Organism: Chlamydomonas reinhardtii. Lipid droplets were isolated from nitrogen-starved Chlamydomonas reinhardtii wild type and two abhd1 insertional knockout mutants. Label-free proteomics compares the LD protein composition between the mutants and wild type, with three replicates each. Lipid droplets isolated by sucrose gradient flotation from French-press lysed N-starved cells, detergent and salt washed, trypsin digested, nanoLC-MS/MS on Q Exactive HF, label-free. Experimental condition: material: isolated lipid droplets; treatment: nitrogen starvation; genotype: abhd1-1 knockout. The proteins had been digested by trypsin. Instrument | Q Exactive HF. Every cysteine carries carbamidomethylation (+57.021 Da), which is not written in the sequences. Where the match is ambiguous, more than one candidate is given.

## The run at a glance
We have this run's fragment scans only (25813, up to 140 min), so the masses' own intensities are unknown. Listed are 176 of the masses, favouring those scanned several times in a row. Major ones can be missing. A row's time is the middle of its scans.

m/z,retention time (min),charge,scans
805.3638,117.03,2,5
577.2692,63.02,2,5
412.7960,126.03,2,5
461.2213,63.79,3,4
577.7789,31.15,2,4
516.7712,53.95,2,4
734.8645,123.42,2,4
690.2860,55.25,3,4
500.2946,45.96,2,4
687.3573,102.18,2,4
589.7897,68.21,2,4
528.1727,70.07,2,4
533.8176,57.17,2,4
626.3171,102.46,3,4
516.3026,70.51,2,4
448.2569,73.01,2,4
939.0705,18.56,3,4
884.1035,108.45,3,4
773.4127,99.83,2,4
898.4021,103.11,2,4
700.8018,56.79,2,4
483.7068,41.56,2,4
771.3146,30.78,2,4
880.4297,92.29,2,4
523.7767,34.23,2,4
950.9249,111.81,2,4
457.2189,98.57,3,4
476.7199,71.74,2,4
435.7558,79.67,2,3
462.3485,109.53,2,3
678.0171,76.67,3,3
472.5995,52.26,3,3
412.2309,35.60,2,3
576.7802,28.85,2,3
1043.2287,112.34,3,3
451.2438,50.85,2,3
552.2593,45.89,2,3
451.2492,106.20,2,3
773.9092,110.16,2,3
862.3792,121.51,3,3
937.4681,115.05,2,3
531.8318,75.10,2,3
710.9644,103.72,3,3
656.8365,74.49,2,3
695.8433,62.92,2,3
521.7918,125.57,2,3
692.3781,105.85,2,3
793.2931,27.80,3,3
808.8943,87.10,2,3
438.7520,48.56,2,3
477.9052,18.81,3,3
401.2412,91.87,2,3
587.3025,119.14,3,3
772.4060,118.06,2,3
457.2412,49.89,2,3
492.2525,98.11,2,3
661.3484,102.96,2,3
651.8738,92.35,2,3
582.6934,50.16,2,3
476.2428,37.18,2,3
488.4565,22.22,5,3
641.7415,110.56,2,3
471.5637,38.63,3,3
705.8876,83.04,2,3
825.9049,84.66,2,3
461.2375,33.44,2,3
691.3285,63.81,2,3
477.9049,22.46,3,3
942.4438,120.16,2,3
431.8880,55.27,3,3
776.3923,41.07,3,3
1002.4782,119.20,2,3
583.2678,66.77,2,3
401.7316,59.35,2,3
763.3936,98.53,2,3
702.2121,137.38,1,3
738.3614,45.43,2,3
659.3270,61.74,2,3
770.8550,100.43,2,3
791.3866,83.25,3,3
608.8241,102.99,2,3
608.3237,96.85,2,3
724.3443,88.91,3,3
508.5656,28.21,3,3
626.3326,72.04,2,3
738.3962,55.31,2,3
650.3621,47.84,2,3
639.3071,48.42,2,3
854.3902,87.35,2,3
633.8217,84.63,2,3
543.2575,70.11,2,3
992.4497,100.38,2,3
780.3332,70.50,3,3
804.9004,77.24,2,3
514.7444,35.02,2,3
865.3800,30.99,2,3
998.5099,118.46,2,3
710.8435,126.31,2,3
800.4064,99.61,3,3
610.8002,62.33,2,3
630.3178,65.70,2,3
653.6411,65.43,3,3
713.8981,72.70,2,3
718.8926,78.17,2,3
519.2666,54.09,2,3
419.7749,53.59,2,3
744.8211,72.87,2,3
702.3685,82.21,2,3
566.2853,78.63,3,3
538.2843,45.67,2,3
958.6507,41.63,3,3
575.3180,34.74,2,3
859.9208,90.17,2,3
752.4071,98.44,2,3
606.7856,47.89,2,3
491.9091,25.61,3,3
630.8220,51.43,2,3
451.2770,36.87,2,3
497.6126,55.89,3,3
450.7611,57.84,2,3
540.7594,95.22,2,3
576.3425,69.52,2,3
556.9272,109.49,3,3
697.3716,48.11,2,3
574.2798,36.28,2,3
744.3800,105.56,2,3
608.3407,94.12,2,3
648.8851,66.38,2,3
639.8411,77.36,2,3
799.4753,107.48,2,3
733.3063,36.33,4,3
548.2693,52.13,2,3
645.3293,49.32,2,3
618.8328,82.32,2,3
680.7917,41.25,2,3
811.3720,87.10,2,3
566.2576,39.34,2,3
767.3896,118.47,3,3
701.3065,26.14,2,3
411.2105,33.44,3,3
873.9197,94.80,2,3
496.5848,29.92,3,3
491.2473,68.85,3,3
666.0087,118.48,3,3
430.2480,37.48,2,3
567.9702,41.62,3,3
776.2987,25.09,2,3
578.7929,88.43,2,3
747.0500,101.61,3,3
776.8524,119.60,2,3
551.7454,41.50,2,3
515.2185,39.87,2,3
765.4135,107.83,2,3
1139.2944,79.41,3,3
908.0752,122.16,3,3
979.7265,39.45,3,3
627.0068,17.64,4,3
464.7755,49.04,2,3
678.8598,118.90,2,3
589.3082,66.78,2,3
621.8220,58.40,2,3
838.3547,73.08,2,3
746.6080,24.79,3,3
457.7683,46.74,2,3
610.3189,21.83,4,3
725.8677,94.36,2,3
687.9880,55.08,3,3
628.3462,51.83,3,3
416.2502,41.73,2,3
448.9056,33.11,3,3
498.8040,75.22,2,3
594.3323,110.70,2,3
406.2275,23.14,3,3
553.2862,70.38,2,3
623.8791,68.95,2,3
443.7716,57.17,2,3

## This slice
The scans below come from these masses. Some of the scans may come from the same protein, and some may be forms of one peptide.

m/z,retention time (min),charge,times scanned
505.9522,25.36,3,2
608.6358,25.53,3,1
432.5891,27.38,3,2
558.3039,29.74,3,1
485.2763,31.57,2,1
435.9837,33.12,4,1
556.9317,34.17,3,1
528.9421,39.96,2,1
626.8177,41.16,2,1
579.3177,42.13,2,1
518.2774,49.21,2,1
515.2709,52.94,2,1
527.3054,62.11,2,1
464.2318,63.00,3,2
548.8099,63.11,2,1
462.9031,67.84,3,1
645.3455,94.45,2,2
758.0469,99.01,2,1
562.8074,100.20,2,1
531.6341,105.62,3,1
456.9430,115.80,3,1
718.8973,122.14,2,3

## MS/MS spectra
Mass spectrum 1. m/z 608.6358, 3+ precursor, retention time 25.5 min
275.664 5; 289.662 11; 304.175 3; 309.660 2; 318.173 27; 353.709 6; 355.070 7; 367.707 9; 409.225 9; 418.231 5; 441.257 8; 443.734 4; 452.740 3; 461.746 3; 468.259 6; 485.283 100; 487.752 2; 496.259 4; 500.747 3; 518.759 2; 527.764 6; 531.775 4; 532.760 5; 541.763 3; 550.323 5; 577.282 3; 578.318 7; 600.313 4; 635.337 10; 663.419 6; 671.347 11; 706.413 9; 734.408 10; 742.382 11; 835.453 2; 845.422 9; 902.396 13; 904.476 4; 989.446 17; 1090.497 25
Candidate: RLGNHGVTSCAADPGGVR, probability 99%
Ions assigned:
y5 485.283
b6 2+ 318.173
y11 1090.497
y10 989.446
y8 742.382
b5 2+ 289.662
y7 671.347
b6 635.337
b7 734.408
a7 706.413
b7 2+ 367.707
b8-H2O 2+ 409.225
b4 441.257
b5 578.318
y5-NH3 468.259
a5 550.323
b8 2+ 418.231
b10-H2O 2+ 532.760
b9-H2O 904.476
y6 600.313
b11 2+ 577.282
b9-H2O 2+ 452.740
b9 2+ 461.746
b10 2+ 541.763
b6-NH3 2+ 309.660
b8 835.453

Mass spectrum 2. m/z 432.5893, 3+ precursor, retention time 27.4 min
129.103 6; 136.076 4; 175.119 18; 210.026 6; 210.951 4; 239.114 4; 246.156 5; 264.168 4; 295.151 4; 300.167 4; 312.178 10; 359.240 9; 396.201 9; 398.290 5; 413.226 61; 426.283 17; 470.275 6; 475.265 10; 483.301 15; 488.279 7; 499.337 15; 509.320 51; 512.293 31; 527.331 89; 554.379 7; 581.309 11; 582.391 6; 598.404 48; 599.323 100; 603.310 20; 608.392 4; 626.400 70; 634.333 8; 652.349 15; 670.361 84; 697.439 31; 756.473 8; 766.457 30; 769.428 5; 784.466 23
Candidate: ARVVTVASVTHR, probability 99%
Ions assigned:
y5 599.323
b5 527.331
y6 670.361
b6 626.400
y3 413.226
b5-H2O 509.320
a6 598.404
y4 512.293
b7 697.439
b8-H2O 766.457
b8 784.466
y1 175.119
b4 426.283
a5 499.337
y6-H2O 652.349
y5-H2O 581.309
y2 312.178
y3-NH3 396.201
a8 756.473
y7 769.428
a4 398.290
y2-NH3 295.151
b5 2+ 264.168
TH internal 239.114
y5 2+ 300.167
b6-H2O 608.392

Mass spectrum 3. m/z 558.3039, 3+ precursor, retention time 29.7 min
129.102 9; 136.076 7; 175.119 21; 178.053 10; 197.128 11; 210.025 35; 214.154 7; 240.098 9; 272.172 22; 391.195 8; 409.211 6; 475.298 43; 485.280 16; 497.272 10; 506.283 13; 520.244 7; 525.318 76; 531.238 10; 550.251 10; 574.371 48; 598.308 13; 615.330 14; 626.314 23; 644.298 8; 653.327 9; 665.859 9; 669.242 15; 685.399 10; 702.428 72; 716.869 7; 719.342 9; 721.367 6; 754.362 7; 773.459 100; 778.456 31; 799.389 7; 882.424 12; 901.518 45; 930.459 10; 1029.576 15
Candidate: QLTTAEQQAQVATKR, probability 99%
Ions assigned:
y7 773.459
y6 702.428
y5 574.371
y8 901.518
y4 475.298
b6-H2O 626.314
y1 175.119
y9 1029.576
y11 2+ 615.330
y9-H2O 2+ 506.283
b8-H2O 882.424
y6-NH3 685.399
b5-H2O 497.272
y12 2+ 665.859
a2 214.154
b7-H2O 754.362

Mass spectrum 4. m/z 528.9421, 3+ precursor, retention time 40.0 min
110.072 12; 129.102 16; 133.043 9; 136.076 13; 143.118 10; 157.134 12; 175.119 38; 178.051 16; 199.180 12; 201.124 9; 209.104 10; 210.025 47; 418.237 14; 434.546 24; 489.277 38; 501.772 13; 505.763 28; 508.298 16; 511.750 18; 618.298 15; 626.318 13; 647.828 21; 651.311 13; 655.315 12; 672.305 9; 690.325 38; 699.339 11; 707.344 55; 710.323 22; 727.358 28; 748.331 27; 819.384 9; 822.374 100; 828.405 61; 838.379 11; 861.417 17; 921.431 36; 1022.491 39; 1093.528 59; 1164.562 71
Candidate: AVIHAATVDW[Dioxidation]AKDR, probability 90%
Ions assigned:
y6 822.374
y10 1164.562
y9 1093.528
y5 707.344
y8 1022.491
y1 175.119
y5-NH3 690.325
y4 489.277
y7 921.431
y11 3+ 434.546
y8 2+ 511.750
y3 418.237
y11 2+ 651.311
immonium H 110.072
y12-NH3 2+ 699.339
HA internal 209.104
a2 143.118
TV internal 201.124

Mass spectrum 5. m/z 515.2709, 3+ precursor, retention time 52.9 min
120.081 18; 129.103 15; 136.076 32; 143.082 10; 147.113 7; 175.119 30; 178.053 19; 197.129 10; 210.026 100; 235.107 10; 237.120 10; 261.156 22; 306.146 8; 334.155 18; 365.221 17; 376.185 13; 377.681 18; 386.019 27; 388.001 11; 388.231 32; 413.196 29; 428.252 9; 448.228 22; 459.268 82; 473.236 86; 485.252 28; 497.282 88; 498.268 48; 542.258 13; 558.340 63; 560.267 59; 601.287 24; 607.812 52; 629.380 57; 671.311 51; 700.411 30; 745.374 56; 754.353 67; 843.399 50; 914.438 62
Candidate: RNVDADTAAAVAAAAR with an M+1 precursor, probability 99%
Ions assigned:
y5 459.268
b7-H2O 754.353
y6 558.340
b9 914.438
y7 629.380
b6 671.311
b8 843.399
y4 388.231
y8 700.411
y1 175.119
b8-H2O 2+ 413.196
b4 485.252
b7-H2O 2+ 377.681
AA internal 143.082

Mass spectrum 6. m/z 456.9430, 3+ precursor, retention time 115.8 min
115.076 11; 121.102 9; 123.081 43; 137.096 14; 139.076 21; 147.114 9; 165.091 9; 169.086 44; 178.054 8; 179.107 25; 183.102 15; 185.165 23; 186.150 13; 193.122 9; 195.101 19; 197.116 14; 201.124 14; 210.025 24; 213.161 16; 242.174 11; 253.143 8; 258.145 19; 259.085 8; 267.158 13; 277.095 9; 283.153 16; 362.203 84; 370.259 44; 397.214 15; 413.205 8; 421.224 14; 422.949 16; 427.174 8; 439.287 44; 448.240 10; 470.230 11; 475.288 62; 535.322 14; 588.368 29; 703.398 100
Candidate: LVVGPSLDLLSQK, probability 99%
Ions assigned:
y6 703.398
y3 362.203
y4 475.288
y5 588.368
a2 185.165
y2-NH3 258.145
b2 213.161
b6-H2O 535.322
SL internal 201.124
y1 147.114
PSLD internal 413.205

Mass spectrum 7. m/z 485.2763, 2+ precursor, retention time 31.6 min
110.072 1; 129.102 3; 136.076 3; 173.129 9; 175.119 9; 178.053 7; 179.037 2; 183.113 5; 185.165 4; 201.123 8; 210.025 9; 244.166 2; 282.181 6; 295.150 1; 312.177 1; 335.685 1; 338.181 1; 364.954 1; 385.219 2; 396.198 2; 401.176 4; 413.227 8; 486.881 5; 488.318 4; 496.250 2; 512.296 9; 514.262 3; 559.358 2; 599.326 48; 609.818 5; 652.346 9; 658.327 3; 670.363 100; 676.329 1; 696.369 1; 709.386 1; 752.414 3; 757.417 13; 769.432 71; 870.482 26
Compared with scan 2, this peptide measures about 326.21 Da lighter. Recurring here: that scan's y1, y2, y3, y4, y5, y6 and y7. Shifted by that mass: scan 2's b5 to 201.123 (b2 here).
Candidate: VTVASVTHR, probability 99%
Ions assigned:
y6 670.363
y7 769.432
y5 599.326
y8 870.482
y6-H2O 652.346
y4 512.296
a2 173.129
y1 175.119
y3 413.227
b2 201.123
b3-H2O 282.181
b2-H2O 183.113
y3-NH3 396.198
y7 2+ 385.219
y2 312.177
y6 2+ 335.685
y2-NH3 295.150
immonium H 110.072
VTH internal 338.181

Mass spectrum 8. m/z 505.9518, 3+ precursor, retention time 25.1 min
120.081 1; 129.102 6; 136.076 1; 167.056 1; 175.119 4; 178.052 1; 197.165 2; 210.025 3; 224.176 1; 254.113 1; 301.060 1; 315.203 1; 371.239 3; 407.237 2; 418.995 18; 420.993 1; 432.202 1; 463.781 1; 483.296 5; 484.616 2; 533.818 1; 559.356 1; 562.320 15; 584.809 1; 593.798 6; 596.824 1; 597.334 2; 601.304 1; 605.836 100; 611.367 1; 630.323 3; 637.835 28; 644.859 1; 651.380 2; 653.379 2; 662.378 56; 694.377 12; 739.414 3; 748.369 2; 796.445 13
Candidate: KLSGGM[Oxidation]LGGATRPVR, probability 90%
Ions assigned:
y13-CH4SO 2+ 605.836
y14-CH4SO 2+ 662.378
y13 2+ 637.835
y8-NH3 796.445
y14 2+ 694.377
y1 175.119
y7-NH3 739.414
y3 371.239
prec-CH4SO 3+ 484.616
y8 2+ 407.237
y9 2+ 463.781
y5-NH3 611.367
b2-H2O 224.176

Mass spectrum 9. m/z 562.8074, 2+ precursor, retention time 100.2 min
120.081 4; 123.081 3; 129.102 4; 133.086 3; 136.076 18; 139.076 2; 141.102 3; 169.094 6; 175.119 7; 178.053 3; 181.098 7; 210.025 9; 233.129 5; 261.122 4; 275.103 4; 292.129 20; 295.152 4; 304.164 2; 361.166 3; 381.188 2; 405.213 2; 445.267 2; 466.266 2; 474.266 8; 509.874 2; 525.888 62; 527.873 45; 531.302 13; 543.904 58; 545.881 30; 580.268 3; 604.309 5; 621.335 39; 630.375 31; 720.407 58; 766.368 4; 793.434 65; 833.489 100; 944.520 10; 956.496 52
Candidate: YQIVFGLER, probability 99%
Ions assigned:
y7 833.489
y6 720.407
y5 621.335
b2 292.129
immonium Y 136.076
y8-NH3 944.520
y4 474.266
y1 175.119
y5-NH3 604.309
b2-NH3 275.103
immonium F 120.081
y2 304.164
b3 405.213
Probably co-isolated: APYYVWIGR [z=2] - y4 531.302, y5 630.375, y6 793.434, y7 956.496

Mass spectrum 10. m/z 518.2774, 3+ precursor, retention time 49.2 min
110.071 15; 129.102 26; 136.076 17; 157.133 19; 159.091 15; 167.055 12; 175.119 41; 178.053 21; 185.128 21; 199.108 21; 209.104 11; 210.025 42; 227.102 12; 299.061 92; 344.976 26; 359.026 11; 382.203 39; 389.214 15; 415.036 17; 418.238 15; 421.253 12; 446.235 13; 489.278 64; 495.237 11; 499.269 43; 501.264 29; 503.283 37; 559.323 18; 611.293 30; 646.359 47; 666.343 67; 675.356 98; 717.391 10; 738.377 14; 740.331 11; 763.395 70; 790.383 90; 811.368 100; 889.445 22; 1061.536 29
Relative to scan 4, this peptide measures about 31.99 Da lighter. Recurring here: that scan's y1, y3 and y4. Moved by the same mass: that scan's y5 to 675.356, y6 to 790.383, y7 to 889.445, y9 to 1061.536.
Candidate: AVIHAATVDWAKDR, probability 99%
Ions assigned:
y5 675.356
y6 790.383
y4 489.278
y1 175.119
y9 1061.536
y7 889.445
immonium H 110.071
y3 418.238
immonium W 159.091
b4 421.253

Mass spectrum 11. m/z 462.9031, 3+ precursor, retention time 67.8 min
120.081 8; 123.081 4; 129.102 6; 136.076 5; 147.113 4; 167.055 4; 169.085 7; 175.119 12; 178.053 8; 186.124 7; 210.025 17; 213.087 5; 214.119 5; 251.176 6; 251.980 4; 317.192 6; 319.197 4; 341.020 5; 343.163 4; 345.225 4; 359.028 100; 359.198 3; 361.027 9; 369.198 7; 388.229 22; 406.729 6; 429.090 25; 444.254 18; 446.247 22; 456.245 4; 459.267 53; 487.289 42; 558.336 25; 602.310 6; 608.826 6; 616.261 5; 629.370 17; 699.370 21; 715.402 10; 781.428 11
Candidate: NVDADTAAAVAAAAR, probability 99%
Ions assigned:
y5 459.267
y6 558.336
y4 388.229
y7 629.370
y1 175.119
a2 186.124
y3 317.192
b6 616.261
b2 214.119

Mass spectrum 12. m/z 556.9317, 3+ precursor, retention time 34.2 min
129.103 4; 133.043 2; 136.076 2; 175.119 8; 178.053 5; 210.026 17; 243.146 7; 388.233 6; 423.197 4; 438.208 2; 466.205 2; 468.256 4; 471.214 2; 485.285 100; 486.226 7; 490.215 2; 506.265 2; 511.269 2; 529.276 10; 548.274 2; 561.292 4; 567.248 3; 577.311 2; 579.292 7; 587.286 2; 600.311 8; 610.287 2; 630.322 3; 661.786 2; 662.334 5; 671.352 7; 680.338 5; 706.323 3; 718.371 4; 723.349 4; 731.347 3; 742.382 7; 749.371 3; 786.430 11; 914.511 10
Compared with scan 1, this peptide measures about 155.11 Da lighter. The peaks in common include scan 1's y5, y6, y7 and y8. Moved by the same mass: that scan's b5 to 423.197 (b4 here), b7 to 579.292 (b6 here), b8 to 680.338 (b7 here).
Candidate: LGN[Deamidated]HGVTSCAADPGGVR, probability 90%
Ions assigned:
y5 485.285
y1 175.119
y6 600.311
b6 579.292
y8 742.382
y10-H2O 2+ 486.226
y7 671.352
y5 2+ 243.146
y4 388.233
b7 680.338
b7-H2O 662.334
y5-NH3 468.256
b4 423.197
immonium C(cam) 133.043

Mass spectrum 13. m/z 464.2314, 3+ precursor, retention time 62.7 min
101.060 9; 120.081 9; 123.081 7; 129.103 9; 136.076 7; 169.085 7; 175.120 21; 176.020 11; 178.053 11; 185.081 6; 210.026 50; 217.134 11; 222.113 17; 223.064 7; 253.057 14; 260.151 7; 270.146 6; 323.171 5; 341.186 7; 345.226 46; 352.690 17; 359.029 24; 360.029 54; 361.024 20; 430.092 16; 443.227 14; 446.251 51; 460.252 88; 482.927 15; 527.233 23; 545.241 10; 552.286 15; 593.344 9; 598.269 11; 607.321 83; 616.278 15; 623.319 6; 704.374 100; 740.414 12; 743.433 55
Candidate: GM[Oxidation]APATAAPFN[Deamidated]GLR, probability 98%
Ions assigned:
y6 704.374
y4 460.252
y5 607.321
y3 345.226
b6-H2O 527.233
y1 175.120
y6 2+ 352.690
b7 616.278
y4-NH3 443.227
b7-H2O 598.269
b6 545.241
immonium F 120.081
b8-CH4SO 623.319
PAT internal 270.146

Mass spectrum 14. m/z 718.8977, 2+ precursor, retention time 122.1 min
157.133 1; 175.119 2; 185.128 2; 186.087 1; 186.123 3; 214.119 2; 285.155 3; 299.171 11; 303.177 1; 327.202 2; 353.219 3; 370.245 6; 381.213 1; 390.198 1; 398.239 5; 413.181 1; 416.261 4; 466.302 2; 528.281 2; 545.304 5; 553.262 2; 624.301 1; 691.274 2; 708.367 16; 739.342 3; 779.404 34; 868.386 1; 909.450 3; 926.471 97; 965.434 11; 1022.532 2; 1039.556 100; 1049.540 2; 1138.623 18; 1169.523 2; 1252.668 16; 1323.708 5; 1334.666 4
Candidate: LANVLFAYELQR, probability 99%
Ions assigned:
y8 1039.556
y7 926.471
y6 779.404
y9 1138.623
y5 708.367
y10 1252.668
b3 299.171
a4 370.245
b4 398.239
y11 1323.708
y4 545.304
y3 416.261
y7-NH3 909.450
ANV internal 285.155
NV-CO internal 186.123
b2 185.128
y8-NH3 1022.532
y1 175.119
NV internal 214.119
y4-NH3 528.281
b4-NH3 381.213
y2 303.177
AN internal 186.087
a2 157.133
Probably co-isolated: VGLGFPEWYDAGK [z=2] - b4 327.202, y4 390.198, y5 553.262, y6 739.342, y7 868.386, y8 965.434, y10 1169.523

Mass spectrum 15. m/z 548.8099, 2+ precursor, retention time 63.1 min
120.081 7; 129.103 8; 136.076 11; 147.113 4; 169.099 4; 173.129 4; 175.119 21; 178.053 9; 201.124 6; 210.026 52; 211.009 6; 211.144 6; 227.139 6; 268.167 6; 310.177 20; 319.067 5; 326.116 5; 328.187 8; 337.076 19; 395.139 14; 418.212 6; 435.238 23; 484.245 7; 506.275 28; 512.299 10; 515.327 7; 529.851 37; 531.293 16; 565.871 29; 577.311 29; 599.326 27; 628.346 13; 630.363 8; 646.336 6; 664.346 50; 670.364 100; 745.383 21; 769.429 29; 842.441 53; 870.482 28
Against scan 7, this peptide measures about 127.07 Da heavier. The peaks in common include that scan's y1, y4, y5, y6, y7 and y8. Moved by the same mass: that scan's b2 to 328.187 (b3 here).
Candidate: [Formyl]-VVTVASVTHR, probability 85%
Ions assigned:
y6 670.364
y7 769.429
y8 870.482
y5 599.326
y1 175.119
b3-H2O 310.177
y4 512.299
b3 328.187
b2 227.139

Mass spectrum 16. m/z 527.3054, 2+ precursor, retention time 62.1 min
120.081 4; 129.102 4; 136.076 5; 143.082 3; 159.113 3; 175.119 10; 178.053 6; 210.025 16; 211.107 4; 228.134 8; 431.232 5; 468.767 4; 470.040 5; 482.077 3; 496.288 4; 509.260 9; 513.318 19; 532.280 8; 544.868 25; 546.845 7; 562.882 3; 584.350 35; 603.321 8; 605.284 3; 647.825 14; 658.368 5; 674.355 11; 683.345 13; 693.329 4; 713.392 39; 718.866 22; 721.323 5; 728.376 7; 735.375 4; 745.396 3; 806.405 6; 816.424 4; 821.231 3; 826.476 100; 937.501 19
Candidate: VQLEAPQLR, probability 99%
Ions assigned:
y7 826.476
y6 713.392
y5 584.350
y8-NH3 937.501
y4 513.318
y1 175.119
b2 228.134
y4-NH3 496.288
b2-NH3 211.107
y8-H2O 2+ 468.767

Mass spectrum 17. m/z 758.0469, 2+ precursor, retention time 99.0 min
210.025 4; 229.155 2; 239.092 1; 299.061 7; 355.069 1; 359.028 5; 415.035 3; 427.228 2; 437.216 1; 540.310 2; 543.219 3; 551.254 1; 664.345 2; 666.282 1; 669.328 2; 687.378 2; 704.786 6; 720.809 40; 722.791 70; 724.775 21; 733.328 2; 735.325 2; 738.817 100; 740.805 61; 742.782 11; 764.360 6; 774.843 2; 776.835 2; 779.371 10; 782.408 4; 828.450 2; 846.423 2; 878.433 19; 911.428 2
Candidate: none found

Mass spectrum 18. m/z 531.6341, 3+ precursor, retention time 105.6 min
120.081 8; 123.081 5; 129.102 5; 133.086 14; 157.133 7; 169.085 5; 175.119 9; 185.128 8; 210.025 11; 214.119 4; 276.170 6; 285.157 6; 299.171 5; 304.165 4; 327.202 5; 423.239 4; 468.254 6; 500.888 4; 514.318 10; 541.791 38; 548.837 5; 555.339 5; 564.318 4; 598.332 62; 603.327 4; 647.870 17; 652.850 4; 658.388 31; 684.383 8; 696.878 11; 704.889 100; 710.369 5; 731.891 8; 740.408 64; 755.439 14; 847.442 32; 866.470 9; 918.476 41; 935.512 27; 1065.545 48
Relative to scan 14, the neutral mass is about 156.10 Da heavier. Shared peaks include that scan's b2, b3 and y1. Moved by the same mass: scan 14's y6 to 935.512 (y7 here).
Candidate: LANVLFAYELQRR, probability 99%
Ions assigned:
y11 2+ 704.889
y12 2+ 740.408
y9 2+ 598.332
y8-NH3 1065.545
y7-NH3 918.476
y8 2+ 541.791
y6-NH3 847.442
b6 658.388
y7 935.512
y10 2+ 647.870
y1 175.119
y5-NH3 684.383
y12-NH3 2+ 731.891
b2 185.128
immonium F 120.081
a2 157.133
ANV internal 285.157
y7 2+ 468.254
b3 299.171
NVL internal 327.202
y4-NH3 555.339
NV internal 214.119

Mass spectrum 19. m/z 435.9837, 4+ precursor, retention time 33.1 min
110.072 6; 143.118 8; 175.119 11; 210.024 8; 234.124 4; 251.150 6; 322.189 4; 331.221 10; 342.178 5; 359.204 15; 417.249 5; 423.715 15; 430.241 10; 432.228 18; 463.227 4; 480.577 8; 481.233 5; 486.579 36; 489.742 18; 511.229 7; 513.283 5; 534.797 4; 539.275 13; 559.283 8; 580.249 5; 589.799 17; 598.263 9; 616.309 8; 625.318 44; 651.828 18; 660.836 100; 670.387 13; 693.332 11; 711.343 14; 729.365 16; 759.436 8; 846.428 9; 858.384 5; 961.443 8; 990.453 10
Relative to scan 4, the neutral mass is about 156.10 Da heavier. The peaks in common include that scan's y1. Shifted by that mass, divided by the ion's charge: that scan's y8 2+ to 589.799 (y9 2+ here), y11 2+ to 729.365 (y12 2+ here), y11 3+ to 486.579 (y12 3+ here).
Candidate: AVIHAATVDW[Dioxidation]AKDRR, probability 85%
Ions assigned:
y11 2+ 660.836
y10 2+ 625.318
y12 3+ 486.579
y6 2+ 432.228
y7 2+ 489.742
y11-H2O 2+ 651.828
y9 2+ 589.799
y12 2+ 729.365
y6-NH3 2+ 423.715
y8 2+ 539.275
y1 175.119
y2 331.221
y6-NH3 846.428
a2 143.118
y10-H2O 2+ 616.309
y7-NH3 961.443
IH internal 251.150
immonium H 110.072
y7-NH3 2+ 481.233
IHA internal 322.189

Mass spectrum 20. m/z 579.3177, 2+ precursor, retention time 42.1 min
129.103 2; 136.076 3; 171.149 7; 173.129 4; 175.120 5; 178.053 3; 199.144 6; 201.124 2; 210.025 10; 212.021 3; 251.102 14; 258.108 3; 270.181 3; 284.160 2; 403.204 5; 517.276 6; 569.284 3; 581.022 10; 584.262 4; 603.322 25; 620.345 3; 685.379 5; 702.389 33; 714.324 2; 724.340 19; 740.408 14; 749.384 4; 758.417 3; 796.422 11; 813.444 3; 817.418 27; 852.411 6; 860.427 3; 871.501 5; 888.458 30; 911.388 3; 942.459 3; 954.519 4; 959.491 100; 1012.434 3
Candidate: VVAADVSIGNGR, probability 99%
Ions assigned:
y10 959.491
y7 702.389
y9 888.458
y8 817.418
y6 603.322
a2 171.149
b2 199.144
y1 175.120
y4 403.204
SI-CO internal 173.129
y10-NH3 942.459
AAD internal 258.108
b3 270.181
SI internal 201.124

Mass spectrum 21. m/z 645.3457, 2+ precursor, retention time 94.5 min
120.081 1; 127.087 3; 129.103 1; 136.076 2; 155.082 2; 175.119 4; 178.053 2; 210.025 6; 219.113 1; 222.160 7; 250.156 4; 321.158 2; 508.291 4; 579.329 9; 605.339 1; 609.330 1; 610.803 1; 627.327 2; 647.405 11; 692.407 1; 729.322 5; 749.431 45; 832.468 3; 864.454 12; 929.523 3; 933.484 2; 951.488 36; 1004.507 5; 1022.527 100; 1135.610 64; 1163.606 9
Candidate: no peptide assigned

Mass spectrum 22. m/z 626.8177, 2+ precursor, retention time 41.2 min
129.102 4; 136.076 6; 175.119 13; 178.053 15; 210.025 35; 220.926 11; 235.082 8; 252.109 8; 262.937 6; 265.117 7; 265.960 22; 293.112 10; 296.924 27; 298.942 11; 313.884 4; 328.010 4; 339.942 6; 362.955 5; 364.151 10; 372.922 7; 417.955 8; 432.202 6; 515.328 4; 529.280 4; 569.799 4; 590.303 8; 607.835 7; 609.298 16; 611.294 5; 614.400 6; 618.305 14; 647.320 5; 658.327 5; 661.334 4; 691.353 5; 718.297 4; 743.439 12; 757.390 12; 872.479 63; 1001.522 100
Candidate: NHEEEVNLLR, probability 99%
Ions assigned:
y8 1001.522
y7 872.479
prec-NH3 2+ 618.305
y1 175.119
y6 743.439
b2 252.109
b2-NH3 235.082
y5 614.400
y9 2+ 569.799
y4 515.328

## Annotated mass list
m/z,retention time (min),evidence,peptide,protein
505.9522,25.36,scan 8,KLSGGM[Oxidation]LGGATRPVR,Uncharacterized protein (A8ISA5)
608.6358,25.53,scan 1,RLGNHGVTSCAADPGGVR,Uncharacterized protein (A8ISA5)
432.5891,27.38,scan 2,ARVVTVASVTHR,Uncharacterized protein (A8ISA5)
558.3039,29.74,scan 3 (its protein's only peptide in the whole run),QLTTAEQQAQVATKR,Uncharacterized protein (A0A2K3DKP4) (rests on one peptide)
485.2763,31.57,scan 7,VTVASVTHR,Uncharacterized protein (A8ISA5)
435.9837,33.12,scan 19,AVIHAATVDW[Dioxidation]AKDRR,Uncharacterized protein (A8ISA5)
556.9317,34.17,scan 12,LGN[Deamidated]HGVTSCAADPGGVR,Uncharacterized protein (A8ISA5)
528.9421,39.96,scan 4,AVIHAATVDW[Dioxidation]AKDR,Uncharacterized protein (A8ISA5)
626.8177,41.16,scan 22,NHEEEVNLLR,-
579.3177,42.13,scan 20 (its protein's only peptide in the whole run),VVAADVSIGNGR,FAS1 domain-containing protein (A0A2K3D1W6) (rests on one peptide)
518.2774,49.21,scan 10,AVIHAATVDWAKDR,Uncharacterized protein (A8ISA5)
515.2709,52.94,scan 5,RNVDADTAAAVAAAAR with an M+1 precursor,Uncharacterized protein (A0A2K3DG91)
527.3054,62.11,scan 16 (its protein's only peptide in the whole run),VQLEAPQLR,riboflavin kinase (A0A2K3E6B3) (rests on one peptide)
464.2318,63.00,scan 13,GM[Oxidation]APATAAPFN[Deamidated]GLR,Uncharacterized protein (A0A2K3E0I6)
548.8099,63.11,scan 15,[Formyl]-VVTVASVTHR,Uncharacterized protein (A8ISA5)
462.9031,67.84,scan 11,NVDADTAAAVAAAAR,Uncharacterized protein (A0A2K3DG91)
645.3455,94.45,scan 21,unassigned,-
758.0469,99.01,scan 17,unassigned,-
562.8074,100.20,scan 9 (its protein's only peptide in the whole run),YQIVFGLER,Uncharacterized protein (A8J0N1) (rests on one peptide)
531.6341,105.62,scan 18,LANVLFAYELQRR,Uncharacterized protein (A8ISA5)
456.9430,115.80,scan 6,LVVGPSLDLLSQK,Uncharacterized protein (A8ISA5)
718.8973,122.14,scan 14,LANVLFAYELQR,Uncharacterized protein (A8ISA5)

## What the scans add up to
- Scans 1, 2, 4, 6, 7, 8, 10, 12, 14, 15, 18 and 19: 11 peptides of Uncharacterized protein (CHLRE_16g685400v5, A8ISA5). These scans cover residues 61-73, 137-148, 172-201, 233-247 and 311-325 of its 355 residues.
- Scans 5 and 11: 2 peptides of Uncharacterized protein (CHLRE_08g358552v5, A0A2K3DG91). These scans cover residues 478-493 of its 508 residues.